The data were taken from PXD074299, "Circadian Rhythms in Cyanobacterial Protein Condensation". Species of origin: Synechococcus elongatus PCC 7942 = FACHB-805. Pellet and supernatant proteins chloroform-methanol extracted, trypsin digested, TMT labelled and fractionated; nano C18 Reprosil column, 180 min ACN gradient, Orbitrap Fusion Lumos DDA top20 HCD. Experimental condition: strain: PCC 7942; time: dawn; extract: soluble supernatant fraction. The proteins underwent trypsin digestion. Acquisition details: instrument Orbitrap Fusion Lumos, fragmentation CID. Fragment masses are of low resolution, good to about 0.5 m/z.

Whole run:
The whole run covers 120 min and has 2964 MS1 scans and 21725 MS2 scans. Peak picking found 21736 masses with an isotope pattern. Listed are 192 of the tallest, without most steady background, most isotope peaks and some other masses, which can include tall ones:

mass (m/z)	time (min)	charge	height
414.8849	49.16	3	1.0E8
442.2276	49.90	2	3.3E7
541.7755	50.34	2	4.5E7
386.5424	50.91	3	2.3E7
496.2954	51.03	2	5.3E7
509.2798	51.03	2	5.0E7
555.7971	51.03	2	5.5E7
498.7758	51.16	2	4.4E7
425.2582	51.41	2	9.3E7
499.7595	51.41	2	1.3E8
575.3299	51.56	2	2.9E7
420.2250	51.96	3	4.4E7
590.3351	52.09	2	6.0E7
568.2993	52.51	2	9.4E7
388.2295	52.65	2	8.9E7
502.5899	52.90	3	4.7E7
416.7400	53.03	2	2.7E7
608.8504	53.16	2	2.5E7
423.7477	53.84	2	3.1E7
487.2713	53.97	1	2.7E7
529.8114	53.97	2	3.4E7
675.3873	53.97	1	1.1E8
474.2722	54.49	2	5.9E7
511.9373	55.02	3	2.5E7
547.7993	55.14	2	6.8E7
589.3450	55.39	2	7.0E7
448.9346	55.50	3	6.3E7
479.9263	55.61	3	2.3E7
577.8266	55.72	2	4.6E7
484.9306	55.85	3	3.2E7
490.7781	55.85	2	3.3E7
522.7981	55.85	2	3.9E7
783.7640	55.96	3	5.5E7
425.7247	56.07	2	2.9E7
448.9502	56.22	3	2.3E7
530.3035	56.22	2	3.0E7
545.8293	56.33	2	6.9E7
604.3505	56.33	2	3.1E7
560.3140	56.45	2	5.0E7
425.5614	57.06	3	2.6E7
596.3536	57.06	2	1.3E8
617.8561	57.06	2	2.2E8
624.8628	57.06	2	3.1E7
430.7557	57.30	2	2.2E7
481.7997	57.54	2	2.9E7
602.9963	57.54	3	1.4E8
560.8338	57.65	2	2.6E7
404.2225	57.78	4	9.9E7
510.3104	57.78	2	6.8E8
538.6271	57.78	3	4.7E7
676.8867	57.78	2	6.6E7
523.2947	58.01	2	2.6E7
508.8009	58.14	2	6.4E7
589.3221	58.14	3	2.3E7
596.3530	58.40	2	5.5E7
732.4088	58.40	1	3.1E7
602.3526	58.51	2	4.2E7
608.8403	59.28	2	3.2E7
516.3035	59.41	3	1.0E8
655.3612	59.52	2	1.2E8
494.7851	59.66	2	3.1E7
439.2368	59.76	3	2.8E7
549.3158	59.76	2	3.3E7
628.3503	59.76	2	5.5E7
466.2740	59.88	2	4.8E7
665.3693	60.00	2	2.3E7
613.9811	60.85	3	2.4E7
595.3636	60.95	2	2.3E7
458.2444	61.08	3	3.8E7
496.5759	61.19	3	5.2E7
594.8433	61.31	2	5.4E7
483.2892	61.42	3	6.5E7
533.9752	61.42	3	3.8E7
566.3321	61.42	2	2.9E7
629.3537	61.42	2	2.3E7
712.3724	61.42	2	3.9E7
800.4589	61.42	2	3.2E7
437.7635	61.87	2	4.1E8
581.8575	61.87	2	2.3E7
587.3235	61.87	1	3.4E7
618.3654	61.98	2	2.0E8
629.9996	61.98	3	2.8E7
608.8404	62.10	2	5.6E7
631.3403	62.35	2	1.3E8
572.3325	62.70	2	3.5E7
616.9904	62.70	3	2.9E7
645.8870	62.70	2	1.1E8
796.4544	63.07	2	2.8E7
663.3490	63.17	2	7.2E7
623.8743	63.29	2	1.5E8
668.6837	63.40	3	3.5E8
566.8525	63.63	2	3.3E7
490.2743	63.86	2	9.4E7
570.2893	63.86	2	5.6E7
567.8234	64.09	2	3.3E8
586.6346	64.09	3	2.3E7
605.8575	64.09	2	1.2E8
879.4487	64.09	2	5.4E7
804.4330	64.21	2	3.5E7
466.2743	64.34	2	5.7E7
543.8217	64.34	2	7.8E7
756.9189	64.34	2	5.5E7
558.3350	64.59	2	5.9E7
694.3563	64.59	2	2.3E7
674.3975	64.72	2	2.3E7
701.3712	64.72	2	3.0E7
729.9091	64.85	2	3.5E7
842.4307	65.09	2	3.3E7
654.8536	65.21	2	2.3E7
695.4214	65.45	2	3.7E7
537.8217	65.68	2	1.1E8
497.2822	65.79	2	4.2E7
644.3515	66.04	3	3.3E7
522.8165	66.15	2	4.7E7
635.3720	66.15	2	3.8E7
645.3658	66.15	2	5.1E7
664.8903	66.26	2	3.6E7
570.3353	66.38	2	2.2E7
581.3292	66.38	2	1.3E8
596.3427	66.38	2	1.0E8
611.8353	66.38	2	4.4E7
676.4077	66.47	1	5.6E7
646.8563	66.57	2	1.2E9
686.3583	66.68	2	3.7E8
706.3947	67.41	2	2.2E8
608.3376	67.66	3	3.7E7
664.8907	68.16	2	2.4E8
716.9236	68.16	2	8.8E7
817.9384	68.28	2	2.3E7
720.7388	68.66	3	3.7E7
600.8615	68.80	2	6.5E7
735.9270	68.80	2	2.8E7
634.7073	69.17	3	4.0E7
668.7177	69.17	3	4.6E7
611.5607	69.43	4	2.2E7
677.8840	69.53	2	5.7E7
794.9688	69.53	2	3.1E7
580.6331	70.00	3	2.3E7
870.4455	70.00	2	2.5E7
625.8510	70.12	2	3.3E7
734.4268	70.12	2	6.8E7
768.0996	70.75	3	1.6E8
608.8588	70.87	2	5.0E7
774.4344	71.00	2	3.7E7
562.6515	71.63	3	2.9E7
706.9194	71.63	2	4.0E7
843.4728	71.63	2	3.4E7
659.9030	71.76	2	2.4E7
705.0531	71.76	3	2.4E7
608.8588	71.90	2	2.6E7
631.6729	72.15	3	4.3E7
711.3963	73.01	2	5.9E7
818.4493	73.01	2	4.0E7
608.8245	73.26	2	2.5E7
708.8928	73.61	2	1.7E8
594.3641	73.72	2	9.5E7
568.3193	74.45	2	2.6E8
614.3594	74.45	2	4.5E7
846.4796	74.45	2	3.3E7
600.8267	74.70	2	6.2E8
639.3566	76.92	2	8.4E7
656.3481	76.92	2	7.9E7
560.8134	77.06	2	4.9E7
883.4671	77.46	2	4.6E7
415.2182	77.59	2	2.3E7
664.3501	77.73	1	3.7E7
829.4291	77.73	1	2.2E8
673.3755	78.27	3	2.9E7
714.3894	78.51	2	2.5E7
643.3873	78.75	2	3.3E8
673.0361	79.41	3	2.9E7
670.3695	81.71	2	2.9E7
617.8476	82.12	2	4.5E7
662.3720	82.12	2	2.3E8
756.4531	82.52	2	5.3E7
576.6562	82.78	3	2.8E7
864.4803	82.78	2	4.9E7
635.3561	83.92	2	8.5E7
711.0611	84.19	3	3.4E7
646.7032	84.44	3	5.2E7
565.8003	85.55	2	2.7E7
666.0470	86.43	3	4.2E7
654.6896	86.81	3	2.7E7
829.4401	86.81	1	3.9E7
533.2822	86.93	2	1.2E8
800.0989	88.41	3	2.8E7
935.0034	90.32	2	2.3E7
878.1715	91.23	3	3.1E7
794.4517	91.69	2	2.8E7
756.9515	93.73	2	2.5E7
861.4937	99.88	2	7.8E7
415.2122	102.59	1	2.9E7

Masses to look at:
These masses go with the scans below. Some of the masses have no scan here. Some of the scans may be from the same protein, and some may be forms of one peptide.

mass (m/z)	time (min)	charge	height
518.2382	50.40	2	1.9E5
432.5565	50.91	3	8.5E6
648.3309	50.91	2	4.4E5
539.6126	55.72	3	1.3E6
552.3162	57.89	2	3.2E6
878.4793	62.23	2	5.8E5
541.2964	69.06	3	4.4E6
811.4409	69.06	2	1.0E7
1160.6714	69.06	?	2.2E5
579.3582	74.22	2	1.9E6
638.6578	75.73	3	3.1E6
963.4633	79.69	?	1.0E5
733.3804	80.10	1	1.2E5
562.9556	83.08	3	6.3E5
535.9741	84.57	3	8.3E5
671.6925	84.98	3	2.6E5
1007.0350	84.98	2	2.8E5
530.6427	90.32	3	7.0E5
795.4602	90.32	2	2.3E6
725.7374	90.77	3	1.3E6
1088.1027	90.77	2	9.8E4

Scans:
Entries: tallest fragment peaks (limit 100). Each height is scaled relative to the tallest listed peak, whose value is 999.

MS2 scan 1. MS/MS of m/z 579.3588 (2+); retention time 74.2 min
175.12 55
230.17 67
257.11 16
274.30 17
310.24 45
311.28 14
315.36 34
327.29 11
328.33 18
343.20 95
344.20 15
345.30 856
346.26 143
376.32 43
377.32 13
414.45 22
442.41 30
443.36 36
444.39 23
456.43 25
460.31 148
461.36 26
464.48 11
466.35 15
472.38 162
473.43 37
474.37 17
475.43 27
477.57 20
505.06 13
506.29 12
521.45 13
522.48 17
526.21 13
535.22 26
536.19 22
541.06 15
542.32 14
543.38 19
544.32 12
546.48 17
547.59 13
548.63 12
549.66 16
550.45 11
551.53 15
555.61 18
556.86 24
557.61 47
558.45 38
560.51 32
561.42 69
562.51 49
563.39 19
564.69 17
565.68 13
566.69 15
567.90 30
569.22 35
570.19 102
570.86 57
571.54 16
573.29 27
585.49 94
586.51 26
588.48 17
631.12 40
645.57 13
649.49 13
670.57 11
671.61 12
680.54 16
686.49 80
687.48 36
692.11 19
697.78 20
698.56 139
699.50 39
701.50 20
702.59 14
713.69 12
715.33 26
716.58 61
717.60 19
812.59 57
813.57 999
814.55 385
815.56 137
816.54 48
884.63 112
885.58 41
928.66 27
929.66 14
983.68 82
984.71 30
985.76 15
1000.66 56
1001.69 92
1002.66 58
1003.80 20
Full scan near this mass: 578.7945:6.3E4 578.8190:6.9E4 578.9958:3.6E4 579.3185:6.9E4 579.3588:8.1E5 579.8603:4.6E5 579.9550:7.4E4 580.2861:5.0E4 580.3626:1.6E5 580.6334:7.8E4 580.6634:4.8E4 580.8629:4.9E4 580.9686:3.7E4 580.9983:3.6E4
Leading candidate: (tmt)-IEILN(deam)AVR (confidence 99%)
From: Aspartate--tRNA(Asp/Asn) ligase (aspS, Q31NM6)
Peak annotations:
* 175.12 = y(1)+
* 315.36 = a(1)+
* 343.20 = b(1)+
* 345.30 = y(3)+
* 443.36 = y(4)-NH3+
* 460.31 = y(4)+
* 461.36 = y(4)+ isotope
* 472.38 = b(2)+
* 473.43 = b(2)+ isotope
* 570.19 = parent-H2O++
* 585.49 = b(3)+
* 586.51 = b(3)+ isotope
* 686.49 = y(6)+
* 687.48 = y(6)+ isotope
* 698.56 = b(4)+
* 699.50 = b(4)+ isotope
* 813.57 = b(5)+
* 814.55 = b(5)+ isotope
* 815.56 = y(7)+
* 816.54 = y(7)+ isotope
* 884.63 = b(6)+
* 885.58 = b(6)+ isotope
* 983.68 = b(7)+
* 984.71 = b(7)+ isotope

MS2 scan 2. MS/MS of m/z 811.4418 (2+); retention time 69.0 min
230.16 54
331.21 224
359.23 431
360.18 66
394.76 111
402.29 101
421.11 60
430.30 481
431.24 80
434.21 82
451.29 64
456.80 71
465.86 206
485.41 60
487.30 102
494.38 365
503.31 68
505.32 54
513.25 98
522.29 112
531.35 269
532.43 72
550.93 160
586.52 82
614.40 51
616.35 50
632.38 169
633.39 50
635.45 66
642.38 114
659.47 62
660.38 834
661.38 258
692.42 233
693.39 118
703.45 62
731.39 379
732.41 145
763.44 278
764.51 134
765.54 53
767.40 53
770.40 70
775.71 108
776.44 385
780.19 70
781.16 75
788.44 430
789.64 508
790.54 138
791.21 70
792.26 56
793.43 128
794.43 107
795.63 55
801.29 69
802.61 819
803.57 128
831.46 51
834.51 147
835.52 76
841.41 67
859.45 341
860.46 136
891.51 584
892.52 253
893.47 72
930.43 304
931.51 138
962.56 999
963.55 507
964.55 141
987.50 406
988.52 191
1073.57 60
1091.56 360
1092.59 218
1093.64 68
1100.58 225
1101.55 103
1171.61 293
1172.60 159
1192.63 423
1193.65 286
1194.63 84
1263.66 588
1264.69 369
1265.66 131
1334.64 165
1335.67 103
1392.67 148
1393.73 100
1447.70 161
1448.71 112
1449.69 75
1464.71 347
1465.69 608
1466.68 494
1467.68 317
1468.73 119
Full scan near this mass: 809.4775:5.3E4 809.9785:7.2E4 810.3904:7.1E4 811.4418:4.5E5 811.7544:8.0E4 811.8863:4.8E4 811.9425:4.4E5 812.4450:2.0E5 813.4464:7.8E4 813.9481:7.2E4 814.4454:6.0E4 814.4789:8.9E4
Leading candidate: (tmt)-EATEAGAAGLAYIR (confidence 99%)
From: Aspartate--tRNA(Asp/Asn) ligase (aspS, Q31NM6)
Peak annotations:
* 331.21 = a(1)+
* 359.23 = b(1)+
* 360.18 = b(1)+ isotope
* 402.29 = a(2)+
* 430.30 = b(2)+
* 431.24 = b(2)+ isotope
* 434.21 = y(3)-NH3+
* 451.29 = y(3)+
* 503.31 = a(3)+
* 505.32 = y(4)-NH3+
* 513.25 = b(3)-H2O+
* 522.29 = y(4)+
* 531.35 = b(3)+
* 532.43 = b(3)+ isotope
* 632.38 = a(4)+ or y(13)++
* 635.45 = y(5)+
* 642.38 = b(4)-H2O+
* 660.38 = b(4)+
* 661.38 = b(4)+ isotope
* 692.42 = y(6)+
* 693.39 = y(6)+ isotope
* 703.45 = a(5)+
* 731.39 = b(5)+
* 732.41 = b(5)+ isotope
* 763.44 = y(7)+
* 764.51 = y(7)+ isotope
* 770.40 = b(6)-H2O+
* 788.44 = b(6)+
* 802.61 = parent-H2O++
* 831.46 = a(7)+
* 834.51 = y(8)+
* 835.52 = y(8)+ isotope
* 841.41 = b(7)-H2O+
* 859.45 = b(7)+
* 860.46 = b(7)+ isotope
* 891.51 = y(9)+
* 892.52 = y(9)+ isotope
* 930.43 = b(8)+
* 931.51 = b(8)+ isotope
* 962.56 = y(10)+
* 963.55 = y(10)+ isotope
* 987.50 = b(9)+
* 988.52 = b(9)+ isotope
* 1073.57 = y(11)-H2O+
* 1091.56 = y(11)+
* 1092.59 = y(11)+ isotope
* 1100.58 = b(10)+
* 1101.55 = b(10)+ isotope
* 1171.61 = b(11)+
* 1172.60 = b(11)+ isotope
* 1192.63 = y(12)+
* 1193.65 = y(12)+ isotope
* 1263.66 = y(13)+
* 1264.69 = y(13)+ isotope
* 1334.64 = b(12)+
* 1335.67 = b(12)+ isotope
* 1447.70 = b(13)+
* 1448.71 = b(13)+ isotope

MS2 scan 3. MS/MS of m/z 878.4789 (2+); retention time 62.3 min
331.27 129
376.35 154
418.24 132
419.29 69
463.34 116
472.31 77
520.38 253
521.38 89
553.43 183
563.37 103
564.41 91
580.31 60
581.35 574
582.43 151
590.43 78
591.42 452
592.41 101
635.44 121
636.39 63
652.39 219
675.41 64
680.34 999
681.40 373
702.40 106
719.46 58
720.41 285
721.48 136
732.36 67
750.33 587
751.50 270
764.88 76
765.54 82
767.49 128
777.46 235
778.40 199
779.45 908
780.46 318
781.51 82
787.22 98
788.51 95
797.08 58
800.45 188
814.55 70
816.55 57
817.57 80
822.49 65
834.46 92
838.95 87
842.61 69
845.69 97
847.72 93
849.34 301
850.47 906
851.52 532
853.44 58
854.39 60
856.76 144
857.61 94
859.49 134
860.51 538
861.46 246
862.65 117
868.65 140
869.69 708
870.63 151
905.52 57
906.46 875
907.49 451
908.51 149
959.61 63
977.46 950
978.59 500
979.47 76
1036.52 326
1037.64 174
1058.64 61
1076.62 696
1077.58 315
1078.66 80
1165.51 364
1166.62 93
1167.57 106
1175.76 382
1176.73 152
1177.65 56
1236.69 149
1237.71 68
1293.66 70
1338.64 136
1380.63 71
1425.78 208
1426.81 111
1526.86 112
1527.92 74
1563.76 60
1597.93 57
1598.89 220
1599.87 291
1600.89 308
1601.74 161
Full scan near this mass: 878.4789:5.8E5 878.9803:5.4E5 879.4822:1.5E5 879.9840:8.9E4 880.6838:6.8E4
Leading candidate: (tmt)-TSYVVAGEEAGSK(tmt) (confidence 99%)
From: DNA ligase (ligA, Q31RL0)
Peak annotations:
* 331.27 = b(1)+
* 376.35 = y(1)+
* 418.24 = b(2)+
* 463.34 = y(2)+
* 520.38 = y(3)+
* 521.38 = y(3)+ isotope
* 553.43 = a(3)+
* 563.37 = b(3)-H2O+
* 581.35 = b(3)+
* 582.43 = b(3)+ isotope
* 591.42 = y(4)+
* 592.41 = y(4)+ isotope
* 652.39 = a(4)+
* 680.34 = b(4)+
* 681.40 = b(4)+ isotope
* 702.40 = y(5)-H2O+
* 720.41 = y(5)+
* 721.48 = y(5)+ isotope
* 779.45 = b(5)+
* 780.46 = b(5)+ isotope
* 822.49 = a(6)+
* 849.34 = y(6)+
* 850.47 = b(6)+
* 851.52 = b(6)+ isotope
* 869.69 = parent-H2O++
* 906.46 = y(7)+
* 959.61 = y(8)-H2O+
* 977.46 = y(8)+
* 978.59 = y(8)+ isotope
* 1036.52 = b(8)+
* 1037.64 = b(8)+ isotope
* 1058.64 = y(9)-H2O+
* 1076.62 = y(9)+
* 1077.58 = y(9)+ isotope
* 1165.51 = b(9)+
* 1166.62 = b(9)+ isotope
* 1175.76 = y(10)+
* 1176.73 = y(10)+ isotope
* 1236.69 = b(10)+
* 1237.71 = b(10)+ isotope
* 1293.66 = b(11)+
* 1338.64 = y(11)+
* 1380.63 = b(12)+
* 1425.78 = y(12)+
* 1426.81 = y(12)+ isotope

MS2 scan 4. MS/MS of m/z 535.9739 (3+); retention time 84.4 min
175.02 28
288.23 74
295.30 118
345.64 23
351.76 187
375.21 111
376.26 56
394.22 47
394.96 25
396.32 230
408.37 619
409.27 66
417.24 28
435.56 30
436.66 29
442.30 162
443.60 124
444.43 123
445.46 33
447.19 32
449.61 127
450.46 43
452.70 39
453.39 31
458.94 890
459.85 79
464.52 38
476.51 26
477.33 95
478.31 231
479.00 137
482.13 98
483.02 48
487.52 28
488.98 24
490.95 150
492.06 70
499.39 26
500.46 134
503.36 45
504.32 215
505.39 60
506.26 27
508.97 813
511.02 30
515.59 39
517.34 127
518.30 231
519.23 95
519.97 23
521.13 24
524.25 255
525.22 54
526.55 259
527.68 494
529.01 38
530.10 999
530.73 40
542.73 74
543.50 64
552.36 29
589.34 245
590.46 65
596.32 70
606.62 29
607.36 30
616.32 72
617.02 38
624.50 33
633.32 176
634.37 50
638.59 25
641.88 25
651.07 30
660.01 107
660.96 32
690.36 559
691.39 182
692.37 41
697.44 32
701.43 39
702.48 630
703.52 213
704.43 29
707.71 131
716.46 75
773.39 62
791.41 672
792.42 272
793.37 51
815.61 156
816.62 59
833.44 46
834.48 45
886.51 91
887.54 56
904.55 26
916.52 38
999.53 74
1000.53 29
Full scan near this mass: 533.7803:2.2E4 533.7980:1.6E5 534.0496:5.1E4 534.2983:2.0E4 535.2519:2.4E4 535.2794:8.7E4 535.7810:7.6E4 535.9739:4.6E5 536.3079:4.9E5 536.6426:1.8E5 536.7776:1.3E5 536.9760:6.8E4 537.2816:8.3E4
Leading candidate: (tmt)-LVM(ox)LLTGEESIR (confidence 99%)
From: Aspartate--tRNA(Asp/Asn) ligase (aspS, Q31NM6)
Peak annotations:
* 288.23 = y(2)+
* 295.30 = b(3)++
* 345.64 = y(6)++
* 351.76 = b(4)++
* 375.21 = y(3)+
* 396.32 = y(7)++
* 408.37 = b(5)++
* 442.30 = b(2)+
* 458.94 = b(6)++
* 478.31 = b(7)-H2O++
* 500.46 = y(9)-H2O++
* 504.32 = y(4)+
* 505.39 = y(4)+ isotope
* 508.97 = y(9)++
* 530.10 = parent-H2O+++
* 589.34 = b(3)+
* 590.46 = b(3)+ isotope
* 633.32 = y(5)+
* 634.37 = y(5)+ isotope
* 660.01 = b(10)++
* 690.36 = y(6)+
* 691.39 = y(6)+ isotope
* 702.48 = b(4)+
* 703.52 = b(4)+ isotope
* 791.41 = y(7)+
* 792.42 = y(7)+ isotope
* 815.61 = b(5)+
* 816.62 = b(5)+ isotope
* 886.51 = y(8)-H2O+
* 887.54 = y(8)-H2O+ isotope
* 904.55 = y(8)+
* 916.52 = b(6)+

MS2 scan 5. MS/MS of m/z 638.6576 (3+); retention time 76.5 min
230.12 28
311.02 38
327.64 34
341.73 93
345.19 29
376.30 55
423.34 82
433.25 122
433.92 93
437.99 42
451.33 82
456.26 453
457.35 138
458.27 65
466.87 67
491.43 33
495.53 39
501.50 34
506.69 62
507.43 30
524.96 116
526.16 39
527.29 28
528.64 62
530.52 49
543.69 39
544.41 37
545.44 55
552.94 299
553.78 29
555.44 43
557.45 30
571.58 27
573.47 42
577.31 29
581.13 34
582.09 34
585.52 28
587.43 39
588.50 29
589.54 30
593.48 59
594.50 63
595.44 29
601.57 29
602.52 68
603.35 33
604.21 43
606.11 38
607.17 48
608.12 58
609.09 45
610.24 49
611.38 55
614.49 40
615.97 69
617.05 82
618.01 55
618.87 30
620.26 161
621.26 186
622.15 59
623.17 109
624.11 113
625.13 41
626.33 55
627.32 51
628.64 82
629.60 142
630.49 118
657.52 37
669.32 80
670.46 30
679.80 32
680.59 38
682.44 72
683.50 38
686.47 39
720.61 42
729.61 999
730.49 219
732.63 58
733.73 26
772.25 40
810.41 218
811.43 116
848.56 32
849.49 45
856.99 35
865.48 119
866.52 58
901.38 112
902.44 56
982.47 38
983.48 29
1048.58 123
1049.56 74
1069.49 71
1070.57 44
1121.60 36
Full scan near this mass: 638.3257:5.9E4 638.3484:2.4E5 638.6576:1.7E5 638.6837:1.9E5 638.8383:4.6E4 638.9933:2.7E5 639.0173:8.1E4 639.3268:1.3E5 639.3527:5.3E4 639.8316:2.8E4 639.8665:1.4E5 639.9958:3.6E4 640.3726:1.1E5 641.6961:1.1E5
Leading candidate: (tmt)-LTTHYSGDPFDLYR (confidence 98%)
From: Anthranilate synthase component 1 (Synpcc7942_1003, Q31PI6)
Peak annotations:
* 341.73 = b(4)++
* 423.34 = b(5)++
* 433.25 = y(3)-H2O+
* 451.33 = y(3)+
* 524.96 = y(13)+++
* 545.44 = b(3)+
* 552.94 = b(8)++
* 617.05 = y(10)++
* 682.44 = b(4)+
* 683.50 = b(4)+ isotope
* 810.41 = y(6)+
* 811.43 = y(6)+ isotope
* 982.47 = y(8)+
* 983.48 = y(8)+ isotope
* 1069.49 = y(9)+
* 1070.57 = y(9)+ isotope

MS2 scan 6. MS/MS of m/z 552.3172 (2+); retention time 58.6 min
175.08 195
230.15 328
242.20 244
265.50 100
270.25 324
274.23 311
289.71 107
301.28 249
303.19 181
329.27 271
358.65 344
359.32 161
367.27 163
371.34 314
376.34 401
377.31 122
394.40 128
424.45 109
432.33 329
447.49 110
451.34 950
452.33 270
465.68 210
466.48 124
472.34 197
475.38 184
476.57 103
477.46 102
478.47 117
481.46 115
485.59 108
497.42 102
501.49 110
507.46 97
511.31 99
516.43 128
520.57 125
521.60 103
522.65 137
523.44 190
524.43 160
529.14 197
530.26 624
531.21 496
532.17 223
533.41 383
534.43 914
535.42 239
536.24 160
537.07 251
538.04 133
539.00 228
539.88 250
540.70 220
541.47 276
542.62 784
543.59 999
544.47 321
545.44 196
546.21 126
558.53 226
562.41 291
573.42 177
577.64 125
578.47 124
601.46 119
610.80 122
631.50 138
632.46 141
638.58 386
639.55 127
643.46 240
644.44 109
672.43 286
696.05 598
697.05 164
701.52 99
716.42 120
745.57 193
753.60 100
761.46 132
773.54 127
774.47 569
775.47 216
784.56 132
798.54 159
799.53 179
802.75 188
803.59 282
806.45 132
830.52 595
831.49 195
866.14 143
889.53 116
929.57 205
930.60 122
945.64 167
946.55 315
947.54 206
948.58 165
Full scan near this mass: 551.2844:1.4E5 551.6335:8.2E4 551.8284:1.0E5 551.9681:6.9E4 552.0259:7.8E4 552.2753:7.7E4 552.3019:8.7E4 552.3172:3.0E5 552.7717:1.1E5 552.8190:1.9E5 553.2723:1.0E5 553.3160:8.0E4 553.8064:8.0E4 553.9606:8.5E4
Leading candidate: (tmt)-LEAETGVR (confidence 90%)
From: Ferric uptake regulator, FUR family (Synpcc7942_1803, Q31M86)
Peak annotations:
* 175.08 = y(1)+
* 274.23 = y(2)+
* 432.33 = y(4)+
* 472.34 = b(2)+
* 543.59 = parent-H2O++
* 632.46 = y(6)+
* 672.43 = b(4)+
* 761.46 = y(7)+
* 773.54 = b(5)+
* 830.52 = b(6)+
* 831.49 = b(6)+ isotope
* 929.57 = b(7)+
* 930.60 = b(7)+ isotope

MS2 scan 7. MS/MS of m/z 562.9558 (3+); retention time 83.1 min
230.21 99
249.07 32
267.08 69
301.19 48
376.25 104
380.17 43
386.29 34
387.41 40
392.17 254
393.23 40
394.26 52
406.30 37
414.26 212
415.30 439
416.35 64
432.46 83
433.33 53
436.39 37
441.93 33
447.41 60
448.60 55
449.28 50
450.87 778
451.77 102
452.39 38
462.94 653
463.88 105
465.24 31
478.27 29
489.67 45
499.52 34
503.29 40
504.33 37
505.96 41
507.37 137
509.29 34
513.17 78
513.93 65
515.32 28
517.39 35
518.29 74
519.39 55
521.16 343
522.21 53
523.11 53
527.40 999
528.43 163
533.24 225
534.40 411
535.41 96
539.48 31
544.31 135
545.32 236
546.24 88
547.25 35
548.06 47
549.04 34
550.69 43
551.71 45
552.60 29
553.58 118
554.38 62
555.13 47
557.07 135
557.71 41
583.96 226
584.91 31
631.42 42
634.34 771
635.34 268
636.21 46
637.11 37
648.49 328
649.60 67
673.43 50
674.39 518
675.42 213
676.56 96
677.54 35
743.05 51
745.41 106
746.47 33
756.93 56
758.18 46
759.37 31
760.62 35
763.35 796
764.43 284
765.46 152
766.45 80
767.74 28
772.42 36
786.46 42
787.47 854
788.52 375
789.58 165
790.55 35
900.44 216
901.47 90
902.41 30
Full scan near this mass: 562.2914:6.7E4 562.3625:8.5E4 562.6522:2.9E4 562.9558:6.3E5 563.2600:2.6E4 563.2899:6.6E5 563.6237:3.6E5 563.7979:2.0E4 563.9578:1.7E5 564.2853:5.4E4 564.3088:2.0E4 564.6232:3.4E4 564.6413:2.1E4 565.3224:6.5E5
Leading candidate: (tmt)-AMEIIHELEGC(cam)R (confidence 98%)
From: Anthranilate synthase component 1 (Synpcc7942_1003, Q31PI6)
Peak annotations:
* 301.19 = b(1)+
* 376.25 = y(9)+++
* 392.17 = y(3)+
* 393.23 = y(3)+ isotope
* 414.26 = b(2)-H2O+
* 450.87 = y(7)++
* 462.94 = b(6)++
* 507.37 = y(8)++
* 521.16 = y(4)+
* 522.21 = y(4)+ isotope
* 527.40 = b(7)++
* 533.24 = a(3)+
* 557.07 = parent-H2O+++
* 583.96 = b(8)++
* 634.34 = y(5)+
* 635.34 = y(5)+ isotope
* 648.49 = b(9)++
* 674.39 = b(4)+
* 675.42 = b(4)+ isotope
* 763.35 = y(6)+
* 764.43 = y(6)+ isotope
* 787.47 = b(5)+
* 788.52 = b(5)+ isotope
* 900.44 = y(7)+
* 901.47 = y(7)+ isotope

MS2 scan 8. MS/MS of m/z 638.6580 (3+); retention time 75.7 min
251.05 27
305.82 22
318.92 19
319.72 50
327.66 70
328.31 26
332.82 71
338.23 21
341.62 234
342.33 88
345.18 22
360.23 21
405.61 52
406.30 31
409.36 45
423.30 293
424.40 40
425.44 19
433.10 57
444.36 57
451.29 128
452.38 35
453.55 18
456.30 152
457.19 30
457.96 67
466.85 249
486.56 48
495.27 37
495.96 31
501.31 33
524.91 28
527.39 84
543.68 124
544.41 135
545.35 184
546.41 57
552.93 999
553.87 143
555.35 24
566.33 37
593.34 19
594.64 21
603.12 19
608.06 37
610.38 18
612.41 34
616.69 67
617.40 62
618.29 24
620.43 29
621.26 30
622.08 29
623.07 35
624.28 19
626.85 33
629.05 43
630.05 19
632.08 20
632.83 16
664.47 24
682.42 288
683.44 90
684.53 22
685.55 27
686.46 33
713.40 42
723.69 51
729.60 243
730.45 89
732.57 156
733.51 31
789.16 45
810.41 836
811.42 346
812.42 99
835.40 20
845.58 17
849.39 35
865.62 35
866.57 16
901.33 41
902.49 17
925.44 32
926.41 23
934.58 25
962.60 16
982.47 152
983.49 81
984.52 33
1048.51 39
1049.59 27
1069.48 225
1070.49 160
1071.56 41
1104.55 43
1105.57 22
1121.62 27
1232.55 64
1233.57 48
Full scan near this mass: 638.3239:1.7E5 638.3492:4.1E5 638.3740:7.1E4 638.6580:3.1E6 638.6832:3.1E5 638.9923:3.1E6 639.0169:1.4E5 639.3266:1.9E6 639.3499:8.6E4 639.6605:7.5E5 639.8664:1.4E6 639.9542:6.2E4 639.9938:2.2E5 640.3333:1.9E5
The same precursor as scan 5. The peaks in common include that scan's b(4)+, b(4)++, b(5)++, b(8)++, y(3)+, y(6)+, y(8)+ and y(9)+.
Leading candidate: (tmt)-LTTHYSGDPFDLYR (confidence 99%)
From: Anthranilate synthase component 1 (Synpcc7942_1003, Q31PI6)
Peak annotations:
* 338.23 = y(2)+
* 341.62 = b(4)++
* 423.30 = b(5)++
* 444.36 = b(2)+
* 451.29 = y(3)+
* 452.38 = y(3)+ isotope
* 466.85 = b(6)++
* 495.27 = b(7)++
* 527.39 = b(3)-H2O+
* 543.68 = b(8)-H2O++
* 545.35 = b(3)+
* 546.41 = b(3)+ isotope
* 552.93 = b(8)++
* 566.33 = y(4)+
* 682.42 = b(4)+
* 683.44 = b(4)+ isotope
* 713.40 = y(5)+
* 732.57 = b(11)++
* 810.41 = y(6)+
* 811.42 = y(6)+ isotope
* 925.44 = y(7)+
* 926.41 = y(7)+ isotope
* 982.47 = y(8)+
* 983.49 = y(8)+ isotope
* 1069.48 = y(9)+
* 1070.49 = y(9)+ isotope
* 1104.55 = b(8)+
* 1105.57 = b(8)+ isotope
* 1232.55 = y(10)+
* 1233.57 = y(10)+ isotope

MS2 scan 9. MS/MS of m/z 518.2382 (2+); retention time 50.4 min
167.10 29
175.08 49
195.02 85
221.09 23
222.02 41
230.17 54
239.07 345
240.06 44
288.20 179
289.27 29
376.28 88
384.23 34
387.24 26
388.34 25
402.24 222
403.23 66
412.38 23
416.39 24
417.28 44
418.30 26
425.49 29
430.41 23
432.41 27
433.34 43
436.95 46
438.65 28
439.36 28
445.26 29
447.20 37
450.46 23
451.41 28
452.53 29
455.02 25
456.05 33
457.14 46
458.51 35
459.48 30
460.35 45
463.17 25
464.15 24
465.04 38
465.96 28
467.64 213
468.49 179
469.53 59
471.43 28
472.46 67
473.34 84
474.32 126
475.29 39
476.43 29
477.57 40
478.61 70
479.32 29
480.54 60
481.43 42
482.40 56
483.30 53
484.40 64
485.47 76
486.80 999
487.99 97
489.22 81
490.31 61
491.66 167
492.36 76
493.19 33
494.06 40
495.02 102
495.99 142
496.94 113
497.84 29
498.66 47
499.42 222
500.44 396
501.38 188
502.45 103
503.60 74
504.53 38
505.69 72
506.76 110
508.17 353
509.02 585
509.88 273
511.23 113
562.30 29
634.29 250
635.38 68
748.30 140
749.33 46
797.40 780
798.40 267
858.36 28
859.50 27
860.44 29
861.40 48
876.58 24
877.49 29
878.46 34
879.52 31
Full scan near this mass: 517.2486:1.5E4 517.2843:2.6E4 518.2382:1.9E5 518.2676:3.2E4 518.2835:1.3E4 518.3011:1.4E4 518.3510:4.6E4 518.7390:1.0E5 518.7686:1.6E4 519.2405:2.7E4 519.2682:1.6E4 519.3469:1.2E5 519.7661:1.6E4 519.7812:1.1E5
Leading candidate: THYC(cam)GELR (confidence 99%)
From: Aspartate--tRNA(Asp/Asn) ligase (aspS, Q31NM6)
Peak annotations:
* 175.08 = y(1)+
* 221.09 = b(2)-H2O+
* 239.07 = b(2)+
* 288.20 = y(2)+
* 384.23 = b(3)-H2O+
* 402.24 = b(3)+
* 403.23 = b(3)+ isotope
* 417.28 = y(3)+
* 474.32 = y(4)+
* 475.29 = y(4)+ isotope
* 509.02 = parent-H2O++
* 562.30 = b(4)+
* 634.29 = y(5)+
* 635.38 = y(5)+ isotope
* 748.30 = b(6)+
* 749.33 = b(6)+ isotope
* 797.40 = y(6)+
* 798.40 = y(6)+ isotope
* 861.40 = b(7)+

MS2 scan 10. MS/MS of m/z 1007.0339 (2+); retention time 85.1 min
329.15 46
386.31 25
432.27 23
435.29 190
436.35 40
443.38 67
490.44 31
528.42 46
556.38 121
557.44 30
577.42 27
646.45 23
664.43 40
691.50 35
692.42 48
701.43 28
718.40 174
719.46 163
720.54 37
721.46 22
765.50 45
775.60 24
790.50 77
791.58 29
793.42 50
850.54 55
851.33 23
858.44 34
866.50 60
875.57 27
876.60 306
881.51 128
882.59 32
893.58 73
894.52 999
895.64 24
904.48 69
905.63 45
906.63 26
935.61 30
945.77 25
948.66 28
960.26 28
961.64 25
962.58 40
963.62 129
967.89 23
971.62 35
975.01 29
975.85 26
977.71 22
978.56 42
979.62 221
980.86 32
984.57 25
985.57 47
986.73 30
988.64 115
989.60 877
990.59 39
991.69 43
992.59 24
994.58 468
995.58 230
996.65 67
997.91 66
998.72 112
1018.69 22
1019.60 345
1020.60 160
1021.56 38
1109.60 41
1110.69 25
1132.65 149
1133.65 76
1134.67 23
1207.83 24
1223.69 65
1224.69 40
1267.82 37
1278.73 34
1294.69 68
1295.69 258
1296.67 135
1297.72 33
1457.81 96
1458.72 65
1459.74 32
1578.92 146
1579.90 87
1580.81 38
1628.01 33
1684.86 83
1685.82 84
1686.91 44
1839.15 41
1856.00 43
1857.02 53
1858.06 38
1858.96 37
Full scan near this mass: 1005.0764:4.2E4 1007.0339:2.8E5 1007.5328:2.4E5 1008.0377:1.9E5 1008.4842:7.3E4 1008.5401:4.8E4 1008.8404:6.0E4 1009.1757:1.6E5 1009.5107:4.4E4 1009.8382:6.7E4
Leading candidate: (tmt)-VGGIYANDIYPADFIR (confidence 99%)
From: GDP-L-fucose synthase (fcl, Q31MI9)
Peak annotations:
* 386.31 = b(2)+
* 435.29 = y(3)+
* 436.35 = y(3)+ isotope
* 443.38 = b(3)+
* 528.42 = a(4)+
* 556.38 = b(4)+
* 557.44 = b(4)+ isotope
* 691.50 = a(5)+
* 718.40 = y(6)+
* 719.46 = b(5)+
* 720.54 = b(5)+ isotope
* 790.50 = b(6)+
* 791.58 = b(6)+ isotope
* 876.60 = a(7)+
* 881.51 = y(7)+
* 882.59 = y(7)+ isotope
* 904.48 = b(7)+
* 905.63 = b(7)+ isotope
* 994.58 = y(8)+
* 995.58 = y(8)+ isotope
* 1019.60 = b(8)+
* 1020.60 = b(8)+ isotope
* 1109.60 = y(9)+
* 1110.69 = y(9)+ isotope
* 1132.65 = b(9)+
* 1133.65 = b(9)+ isotope
* 1223.69 = y(10)+
* 1224.69 = y(10)+ isotope
* 1278.73 = b(10)-NH3+
* 1294.69 = y(11)+
* 1295.69 = b(10)+
* 1296.67 = b(10)+ isotope
* 1457.81 = y(12)+
* 1458.72 = y(12)+ isotope
* 1578.92 = b(13)+
* 1579.90 = b(13)+ isotope
* 1684.86 = y(15)+
* 1685.82 = y(15)+ isotope

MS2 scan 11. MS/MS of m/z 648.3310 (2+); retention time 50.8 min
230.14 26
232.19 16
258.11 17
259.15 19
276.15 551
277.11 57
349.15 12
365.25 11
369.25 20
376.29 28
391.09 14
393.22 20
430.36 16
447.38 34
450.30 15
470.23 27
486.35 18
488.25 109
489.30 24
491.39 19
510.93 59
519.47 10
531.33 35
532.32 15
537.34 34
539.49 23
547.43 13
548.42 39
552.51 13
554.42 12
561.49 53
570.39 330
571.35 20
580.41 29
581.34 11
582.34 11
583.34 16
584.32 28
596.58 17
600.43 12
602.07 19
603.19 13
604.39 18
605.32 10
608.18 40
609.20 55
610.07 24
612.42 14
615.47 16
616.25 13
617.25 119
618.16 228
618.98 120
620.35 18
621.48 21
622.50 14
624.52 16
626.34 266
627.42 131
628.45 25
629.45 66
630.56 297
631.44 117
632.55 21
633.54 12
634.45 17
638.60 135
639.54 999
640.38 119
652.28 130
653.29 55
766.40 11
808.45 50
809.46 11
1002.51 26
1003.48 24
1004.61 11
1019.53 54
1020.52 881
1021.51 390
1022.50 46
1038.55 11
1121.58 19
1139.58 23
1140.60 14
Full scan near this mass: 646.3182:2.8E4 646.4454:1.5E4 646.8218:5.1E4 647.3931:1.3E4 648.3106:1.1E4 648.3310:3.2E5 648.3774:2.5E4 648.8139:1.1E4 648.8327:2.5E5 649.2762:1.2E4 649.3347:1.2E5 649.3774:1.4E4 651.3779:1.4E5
Leading candidate: (tmt)-YGSDRPDTR (confidence 99%)
From: Aspartate--tRNA(Asp/Asn) ligase (aspS, Q31NM6)
Peak annotations:
* 276.15 = y(2)+
* 470.23 = y(4)-H2O+
* 488.25 = y(4)+
* 489.30 = y(4)+ isotope
* 537.34 = b(3)+
* 626.34 = y(5)-H2O+
* 627.42 = y(5)-H2O+ isotope
* 639.54 = parent-H2O++
* 652.28 = b(4)+
* 653.29 = b(4)+ isotope
* 808.45 = b(5)+
* 809.46 = b(5)+ isotope
* 1002.51 = b(7)-H2O+
* 1020.52 = b(7)+
* 1021.51 = b(7)+ isotope

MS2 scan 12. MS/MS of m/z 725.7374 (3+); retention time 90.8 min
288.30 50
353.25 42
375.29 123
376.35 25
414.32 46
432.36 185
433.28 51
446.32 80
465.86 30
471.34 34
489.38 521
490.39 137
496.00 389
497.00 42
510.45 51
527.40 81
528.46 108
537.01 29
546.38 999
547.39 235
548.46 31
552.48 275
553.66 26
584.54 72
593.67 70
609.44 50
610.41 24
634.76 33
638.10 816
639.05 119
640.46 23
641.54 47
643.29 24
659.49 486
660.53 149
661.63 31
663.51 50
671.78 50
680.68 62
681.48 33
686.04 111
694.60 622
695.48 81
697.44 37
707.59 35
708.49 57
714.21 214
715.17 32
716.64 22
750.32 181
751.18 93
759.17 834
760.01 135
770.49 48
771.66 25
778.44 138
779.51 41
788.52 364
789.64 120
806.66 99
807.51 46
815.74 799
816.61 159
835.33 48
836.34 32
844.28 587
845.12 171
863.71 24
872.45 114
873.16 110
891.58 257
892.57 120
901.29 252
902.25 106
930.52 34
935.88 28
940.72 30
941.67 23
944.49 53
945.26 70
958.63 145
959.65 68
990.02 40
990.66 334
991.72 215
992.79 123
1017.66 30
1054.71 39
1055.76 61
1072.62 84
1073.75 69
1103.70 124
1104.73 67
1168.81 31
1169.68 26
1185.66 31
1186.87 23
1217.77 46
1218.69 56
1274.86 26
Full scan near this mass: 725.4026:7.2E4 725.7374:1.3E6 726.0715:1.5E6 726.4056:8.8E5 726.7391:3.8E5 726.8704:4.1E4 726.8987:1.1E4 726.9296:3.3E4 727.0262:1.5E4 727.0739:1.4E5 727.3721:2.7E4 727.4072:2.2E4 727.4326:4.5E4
Leading candidate: (tmt)-AQAYDIVLNGLEIGGGSLR (confidence 99%)
From: Aspartate--tRNA(Asp/Asn) ligase (aspS, Q31NM6)
Peak annotations:
* 288.30 = y(2)+
* 375.29 = y(3)+
* 376.35 = y(3)+ isotope
* 414.32 = y(4)-H2O+
* 432.36 = y(4)+
* 433.28 = y(4)+ isotope
* 446.32 = b(6)++
* 489.38 = y(5)+
* 490.39 = y(5)+ isotope
* 496.00 = b(7)++
* 537.01 = y(11)++
* 546.38 = y(6)+
* 547.39 = y(6)+ isotope
* 552.48 = b(8)++
* 609.44 = b(9)++
* 638.10 = b(10)++
* 659.49 = y(7)+
* 660.53 = y(7)+ isotope
* 663.51 = b(4)+
* 694.60 = b(11)++
* 759.17 = b(12)++
* 770.49 = y(8)-H2O+
* 771.66 = y(8)-H2O+ isotope
* 778.44 = b(5)+
* 779.51 = b(5)+ isotope
* 788.52 = y(8)+
* 789.64 = y(8)+ isotope
* 806.66 = b(13)-H2O++
* 815.74 = b(13)++
* 844.28 = b(14)++
* 872.45 = b(15)++
* 891.58 = b(6)+
* 892.57 = b(6)+ isotope
* 901.29 = b(16)++
* 958.63 = y(10)+
* 959.65 = y(10)+ isotope
* 990.66 = b(7)+
* 991.72 = b(7)+ isotope
* 1072.62 = y(11)+
* 1073.75 = y(11)+ isotope
* 1103.70 = b(8)+
* 1104.73 = b(8)+ isotope
* 1185.66 = y(12)+
* 1217.77 = b(9)+
* 1274.86 = b(10)+

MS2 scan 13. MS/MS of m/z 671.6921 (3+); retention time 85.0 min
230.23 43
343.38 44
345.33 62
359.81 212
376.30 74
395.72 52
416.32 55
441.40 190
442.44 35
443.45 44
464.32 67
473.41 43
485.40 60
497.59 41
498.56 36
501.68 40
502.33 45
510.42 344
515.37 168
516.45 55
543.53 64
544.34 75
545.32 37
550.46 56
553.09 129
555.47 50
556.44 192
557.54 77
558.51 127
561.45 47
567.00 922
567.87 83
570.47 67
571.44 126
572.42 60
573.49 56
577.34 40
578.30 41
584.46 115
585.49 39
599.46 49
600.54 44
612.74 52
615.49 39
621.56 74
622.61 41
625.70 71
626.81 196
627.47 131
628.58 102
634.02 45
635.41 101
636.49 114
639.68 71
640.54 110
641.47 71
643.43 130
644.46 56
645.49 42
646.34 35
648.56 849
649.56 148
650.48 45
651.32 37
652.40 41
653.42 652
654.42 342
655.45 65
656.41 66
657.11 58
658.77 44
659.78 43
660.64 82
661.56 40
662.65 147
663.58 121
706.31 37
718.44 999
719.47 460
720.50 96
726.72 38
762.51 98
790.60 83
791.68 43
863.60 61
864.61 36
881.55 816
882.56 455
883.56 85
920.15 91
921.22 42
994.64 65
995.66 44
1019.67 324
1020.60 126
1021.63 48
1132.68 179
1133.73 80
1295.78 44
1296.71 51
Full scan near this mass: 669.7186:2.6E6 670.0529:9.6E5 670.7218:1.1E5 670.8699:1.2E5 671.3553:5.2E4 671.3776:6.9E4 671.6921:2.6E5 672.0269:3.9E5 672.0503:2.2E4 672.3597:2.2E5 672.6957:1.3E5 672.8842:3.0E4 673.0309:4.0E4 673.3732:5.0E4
Same neutral mass as scan 10, in a different charge state and at about the same time. Recurring here: that scan's b(4)+, b(6)+, b(8)+, b(9)+, b(10)+, y(6)+, y(7)+ and y(8)+.
Leading candidate: (tmt)-VGGIYANDIYPADFIR (confidence 99%)
From: GDP-L-fucose synthase (fcl, Q31MI9)
Peak annotations:
* 359.81 = y(6)++
* 441.40 = y(7)++
* 443.45 = b(3)+
* 510.42 = b(8)++
* 550.46 = y(4)+
* 555.47 = y(9)++
* 556.44 = b(4)+
* 557.54 = b(4)+ isotope
* 567.00 = b(9)++
* 648.56 = b(10)++
* 718.44 = y(6)+
* 762.51 = a(6)+
* 790.60 = b(6)+
* 791.68 = b(6)+ isotope
* 881.55 = y(7)+
* 882.56 = y(7)+ isotope
* 920.15 = b(15)++
* 994.64 = y(8)+
* 995.66 = y(8)+ isotope
* 1019.67 = b(8)+
* 1020.60 = b(8)+ isotope
* 1132.68 = b(9)+
* 1133.73 = b(9)+ isotope
* 1295.78 = b(10)+

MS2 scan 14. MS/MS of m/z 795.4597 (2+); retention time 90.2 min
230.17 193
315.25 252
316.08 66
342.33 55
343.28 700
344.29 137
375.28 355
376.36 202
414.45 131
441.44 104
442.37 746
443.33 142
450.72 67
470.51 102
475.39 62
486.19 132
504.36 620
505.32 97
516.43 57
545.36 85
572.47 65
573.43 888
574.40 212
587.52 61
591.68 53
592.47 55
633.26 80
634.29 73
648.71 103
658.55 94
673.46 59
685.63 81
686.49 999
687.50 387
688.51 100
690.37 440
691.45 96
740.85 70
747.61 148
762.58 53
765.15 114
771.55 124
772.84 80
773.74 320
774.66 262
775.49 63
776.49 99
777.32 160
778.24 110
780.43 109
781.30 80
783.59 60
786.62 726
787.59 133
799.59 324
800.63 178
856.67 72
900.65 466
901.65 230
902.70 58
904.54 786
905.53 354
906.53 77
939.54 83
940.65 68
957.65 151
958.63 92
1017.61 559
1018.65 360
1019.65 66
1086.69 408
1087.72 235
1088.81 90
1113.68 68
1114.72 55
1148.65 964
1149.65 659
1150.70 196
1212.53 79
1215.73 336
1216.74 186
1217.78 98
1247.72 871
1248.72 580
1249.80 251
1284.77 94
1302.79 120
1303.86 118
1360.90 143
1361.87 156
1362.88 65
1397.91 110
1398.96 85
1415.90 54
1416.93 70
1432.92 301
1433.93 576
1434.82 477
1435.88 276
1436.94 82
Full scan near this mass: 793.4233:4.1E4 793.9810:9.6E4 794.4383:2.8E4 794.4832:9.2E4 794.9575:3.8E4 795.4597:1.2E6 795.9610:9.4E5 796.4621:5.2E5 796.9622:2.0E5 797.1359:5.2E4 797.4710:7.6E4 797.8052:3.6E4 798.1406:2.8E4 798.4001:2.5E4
Compared with scan 4, the neutral mass is about 16.00 Da lighter. Recurring here: that scan's b(2)+, y(3)+, y(4)+, y(5)+, y(6)+ and y(8)+. Moved by the same mass: that scan's b(3)+ to 573.43, b(4)+ to 686.49, b(5)+ to 799.59, b(6)+ to 900.65.
Leading candidate: (tmt)-LVMLLTGEESIR (confidence 99%)
From: Aspartate--tRNA(Asp/Asn) ligase (aspS, Q31NM6)
Peak annotations:
* 315.25 = a(1)+
* 343.28 = b(1)+
* 375.28 = y(3)+
* 414.45 = a(2)+
* 442.37 = b(2)+
* 443.33 = b(2)+ isotope
* 504.36 = y(4)+
* 505.32 = y(4)+ isotope
* 545.36 = a(3)+
* 573.43 = b(3)+
* 574.40 = b(3)+ isotope
* 633.26 = y(5)+
* 658.55 = a(4)+
* 673.46 = y(6)-NH3+
* 686.49 = b(4)+
* 687.50 = b(4)+ isotope
* 690.37 = y(6)+
* 691.45 = y(6)+ isotope
* 771.55 = a(5)+
* 786.62 = parent-H2O++
* 799.59 = b(5)+
* 800.63 = b(5)+ isotope
* 900.65 = b(6)+
* 901.65 = b(6)+ isotope
* 904.54 = y(8)+
* 905.53 = y(8)+ isotope
* 939.54 = b(7)-H2O+
* 957.65 = b(7)+
* 958.63 = b(7)+ isotope
* 1017.61 = y(9)+
* 1018.65 = y(9)+ isotope
* 1086.69 = b(8)+
* 1087.72 = b(8)+ isotope
* 1148.65 = y(10)+
* 1149.65 = y(10)+ isotope
* 1215.73 = b(9)+
* 1216.74 = b(9)+ isotope
* 1247.72 = y(11)+
* 1248.72 = y(11)+ isotope
* 1284.77 = b(10)-H2O+
* 1302.79 = b(10)+
* 1303.86 = b(10)+ isotope
* 1397.91 = b(11)-H2O+
* 1398.96 = b(11)-H2O+ isotope
* 1415.90 = b(11)+

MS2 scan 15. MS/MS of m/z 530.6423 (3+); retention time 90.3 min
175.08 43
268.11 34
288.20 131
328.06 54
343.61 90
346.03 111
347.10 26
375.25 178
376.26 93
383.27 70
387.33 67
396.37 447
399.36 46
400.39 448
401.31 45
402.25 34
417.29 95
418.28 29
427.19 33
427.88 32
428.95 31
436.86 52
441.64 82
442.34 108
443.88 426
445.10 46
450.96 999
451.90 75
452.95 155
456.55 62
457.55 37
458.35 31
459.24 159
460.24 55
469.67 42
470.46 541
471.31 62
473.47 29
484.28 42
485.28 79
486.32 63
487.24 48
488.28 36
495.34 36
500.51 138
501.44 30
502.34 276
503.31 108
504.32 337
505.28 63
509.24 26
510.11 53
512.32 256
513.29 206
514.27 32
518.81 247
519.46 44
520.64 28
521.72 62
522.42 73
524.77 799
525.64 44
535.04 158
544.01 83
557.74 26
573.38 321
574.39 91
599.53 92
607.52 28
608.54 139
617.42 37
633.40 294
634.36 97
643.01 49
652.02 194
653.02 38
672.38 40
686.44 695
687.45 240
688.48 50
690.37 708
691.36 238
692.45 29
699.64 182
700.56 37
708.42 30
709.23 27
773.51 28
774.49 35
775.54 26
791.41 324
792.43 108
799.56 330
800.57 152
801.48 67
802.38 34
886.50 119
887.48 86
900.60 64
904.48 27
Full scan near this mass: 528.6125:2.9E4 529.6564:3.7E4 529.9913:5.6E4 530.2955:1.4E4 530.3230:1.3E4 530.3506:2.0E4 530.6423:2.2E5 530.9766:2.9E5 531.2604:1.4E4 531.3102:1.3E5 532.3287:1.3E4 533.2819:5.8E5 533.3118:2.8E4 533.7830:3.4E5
The same neutral mass as scan 14, at another charge and at about the same time. Shared peaks include scan 14's b(4)+, b(5)+, b(6)+, y(3)+, y(4)+, y(5)+, y(6)+ and y(8)+.
Leading candidate: (tmt)-LVMLLTGEESIR (confidence 99%)
From: Aspartate--tRNA(Asp/Asn) ligase (aspS, Q31NM6)
Peak annotations:
* 175.08 = y(1)+
* 288.20 = y(2)+
* 346.03 = y(6)++
* 375.25 = y(3)+
* 396.37 = y(7)++
* 442.34 = b(2)+
* 450.96 = b(6)++
* 452.95 = y(8)++
* 470.46 = b(7)-H2O++
* 504.32 = y(4)+
* 505.28 = y(4)+ isotope
* 524.77 = parent-H2O+++
* 535.04 = b(8)-H2O++
* 544.01 = b(8)++
* 573.38 = b(3)+
* 574.39 = b(3)+ isotope
* 599.53 = b(9)-H2O++
* 608.54 = b(9)++
* 633.40 = y(5)+
* 634.36 = y(5)+ isotope
* 652.02 = b(10)++
* 686.44 = b(4)+
* 687.45 = b(4)+ isotope
* 690.37 = y(6)+
* 691.36 = y(6)+ isotope
* 699.64 = b(11)-H2O++
* 791.41 = y(7)+
* 792.43 = y(7)+ isotope
* 799.56 = b(5)+
* 800.57 = b(5)+ isotope
* 886.50 = y(8)-H2O+
* 887.48 = y(8)-H2O+ isotope
* 900.60 = b(6)+
* 904.48 = y(8)+

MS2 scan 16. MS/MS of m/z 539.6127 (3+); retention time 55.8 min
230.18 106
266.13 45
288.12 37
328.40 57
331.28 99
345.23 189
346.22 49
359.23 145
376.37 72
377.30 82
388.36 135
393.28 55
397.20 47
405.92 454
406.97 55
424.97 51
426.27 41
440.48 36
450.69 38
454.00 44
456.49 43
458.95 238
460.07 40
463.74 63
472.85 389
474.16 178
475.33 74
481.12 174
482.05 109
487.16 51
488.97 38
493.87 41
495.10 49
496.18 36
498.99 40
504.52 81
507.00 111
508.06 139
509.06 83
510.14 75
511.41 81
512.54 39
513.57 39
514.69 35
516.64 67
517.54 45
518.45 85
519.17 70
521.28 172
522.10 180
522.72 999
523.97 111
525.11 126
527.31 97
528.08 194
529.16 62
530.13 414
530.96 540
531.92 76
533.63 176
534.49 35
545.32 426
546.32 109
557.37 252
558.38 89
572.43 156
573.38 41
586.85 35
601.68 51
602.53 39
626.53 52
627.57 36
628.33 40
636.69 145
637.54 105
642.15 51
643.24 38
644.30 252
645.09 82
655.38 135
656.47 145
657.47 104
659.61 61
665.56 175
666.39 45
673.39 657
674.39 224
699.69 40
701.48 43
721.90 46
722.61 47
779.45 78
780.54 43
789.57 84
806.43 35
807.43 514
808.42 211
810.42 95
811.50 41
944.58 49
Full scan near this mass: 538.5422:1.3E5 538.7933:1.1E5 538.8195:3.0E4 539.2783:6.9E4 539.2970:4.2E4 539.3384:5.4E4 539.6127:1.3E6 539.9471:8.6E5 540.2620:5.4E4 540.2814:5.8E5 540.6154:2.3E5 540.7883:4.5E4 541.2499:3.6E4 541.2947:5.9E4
Leading candidate: (tmt)-TPESYHQAEGLR (confidence 99%)
From: Aspartate--tRNA(Asp/Asn) ligase (aspS, Q31NM6)
Peak annotations:
* 331.28 = b(1)+
* 345.23 = y(3)+
* 405.92 = y(7)++
* 472.85 = b(6)++
* 474.16 = y(4)+
* 475.33 = y(4)+ isotope
* 527.31 = y(5)-H2O+
* 530.96 = y(9)++
* 533.63 = parent-H2O+++
* 545.32 = y(5)+
* 546.32 = y(5)+ isotope
* 557.37 = b(3)+
* 558.38 = b(3)+ isotope
* 572.43 = b(8)++
* 644.30 = b(4)+ or y(11)++
* 655.38 = y(6)-H2O+
* 665.56 = b(10)++
* 673.39 = y(6)+
* 674.39 = y(6)+ isotope
* 721.90 = b(11)++
* 807.43 = b(5)+
* 808.42 = b(5)+ isotope
* 810.42 = y(7)+
* 811.50 = y(7)+ isotope
* 944.58 = b(6)+

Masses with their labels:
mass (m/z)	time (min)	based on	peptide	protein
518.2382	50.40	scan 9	THYC(cam)GELR	aspS
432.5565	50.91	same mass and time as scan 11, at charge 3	(tmt)-YGSDRPDTR	aspS
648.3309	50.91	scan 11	(tmt)-YGSDRPDTR	aspS
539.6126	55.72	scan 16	(tmt)-TPESYHQAEGLR	aspS
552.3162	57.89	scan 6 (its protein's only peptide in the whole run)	(tmt)-LEAETGVR	Ferric uptake regulator, FUR family (Q31M86) (rests on one peptide)
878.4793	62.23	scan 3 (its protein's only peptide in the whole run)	(tmt)-TSYVVAGEEAGSK(tmt)	ligA (rests on one peptide)
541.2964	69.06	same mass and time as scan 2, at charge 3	(tmt)-EATEAGAAGLAYIR	aspS
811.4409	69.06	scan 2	(tmt)-EATEAGAAGLAYIR	aspS
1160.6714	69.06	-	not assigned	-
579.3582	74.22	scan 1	(tmt)-IEILN(deam)AVR	aspS
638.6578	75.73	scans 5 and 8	(tmt)-LTTHYSGDPFDLYR	Anthranilate synthase component 1 (Q31PI6)
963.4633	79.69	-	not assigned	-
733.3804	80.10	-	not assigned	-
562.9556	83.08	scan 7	(tmt)-AMEIIHELEGC(cam)R	Anthranilate synthase component 1 (Q31PI6)
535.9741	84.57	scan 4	(tmt)-LVM(ox)LLTGEESIR	aspS
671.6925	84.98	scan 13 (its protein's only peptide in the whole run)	(tmt)-VGGIYANDIYPADFIR	fcl (rests on one peptide)
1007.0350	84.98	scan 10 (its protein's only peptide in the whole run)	(tmt)-VGGIYANDIYPADFIR	fcl (rests on one peptide)
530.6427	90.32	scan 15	(tmt)-LVMLLTGEESIR	aspS
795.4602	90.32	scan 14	(tmt)-LVMLLTGEESIR	aspS
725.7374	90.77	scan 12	(tmt)-AQAYDIVLNGLEIGGGSLR	aspS
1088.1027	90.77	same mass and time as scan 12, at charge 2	(tmt)-AQAYDIVLNGLEIGGGSLR	aspS

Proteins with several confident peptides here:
- Scans 1, 2, 4, 9, 11, 12, 14, 15 and 16: 7 peptides of Aspartate--tRNA(Asp/Asn) ligase (aspS, Q31NM6). These scans cover residues 3-10, 54-65, 100-107, 287-295, 351-364, 477-495 and 544-555 of its 599 residues.
- Scans 5, 7 and 8: 2 peptides of Anthranilate synthase component 1 (Synpcc7942_1003, Q31PI6). These scans cover residues 260-273 and 424-435 of its 517 residues.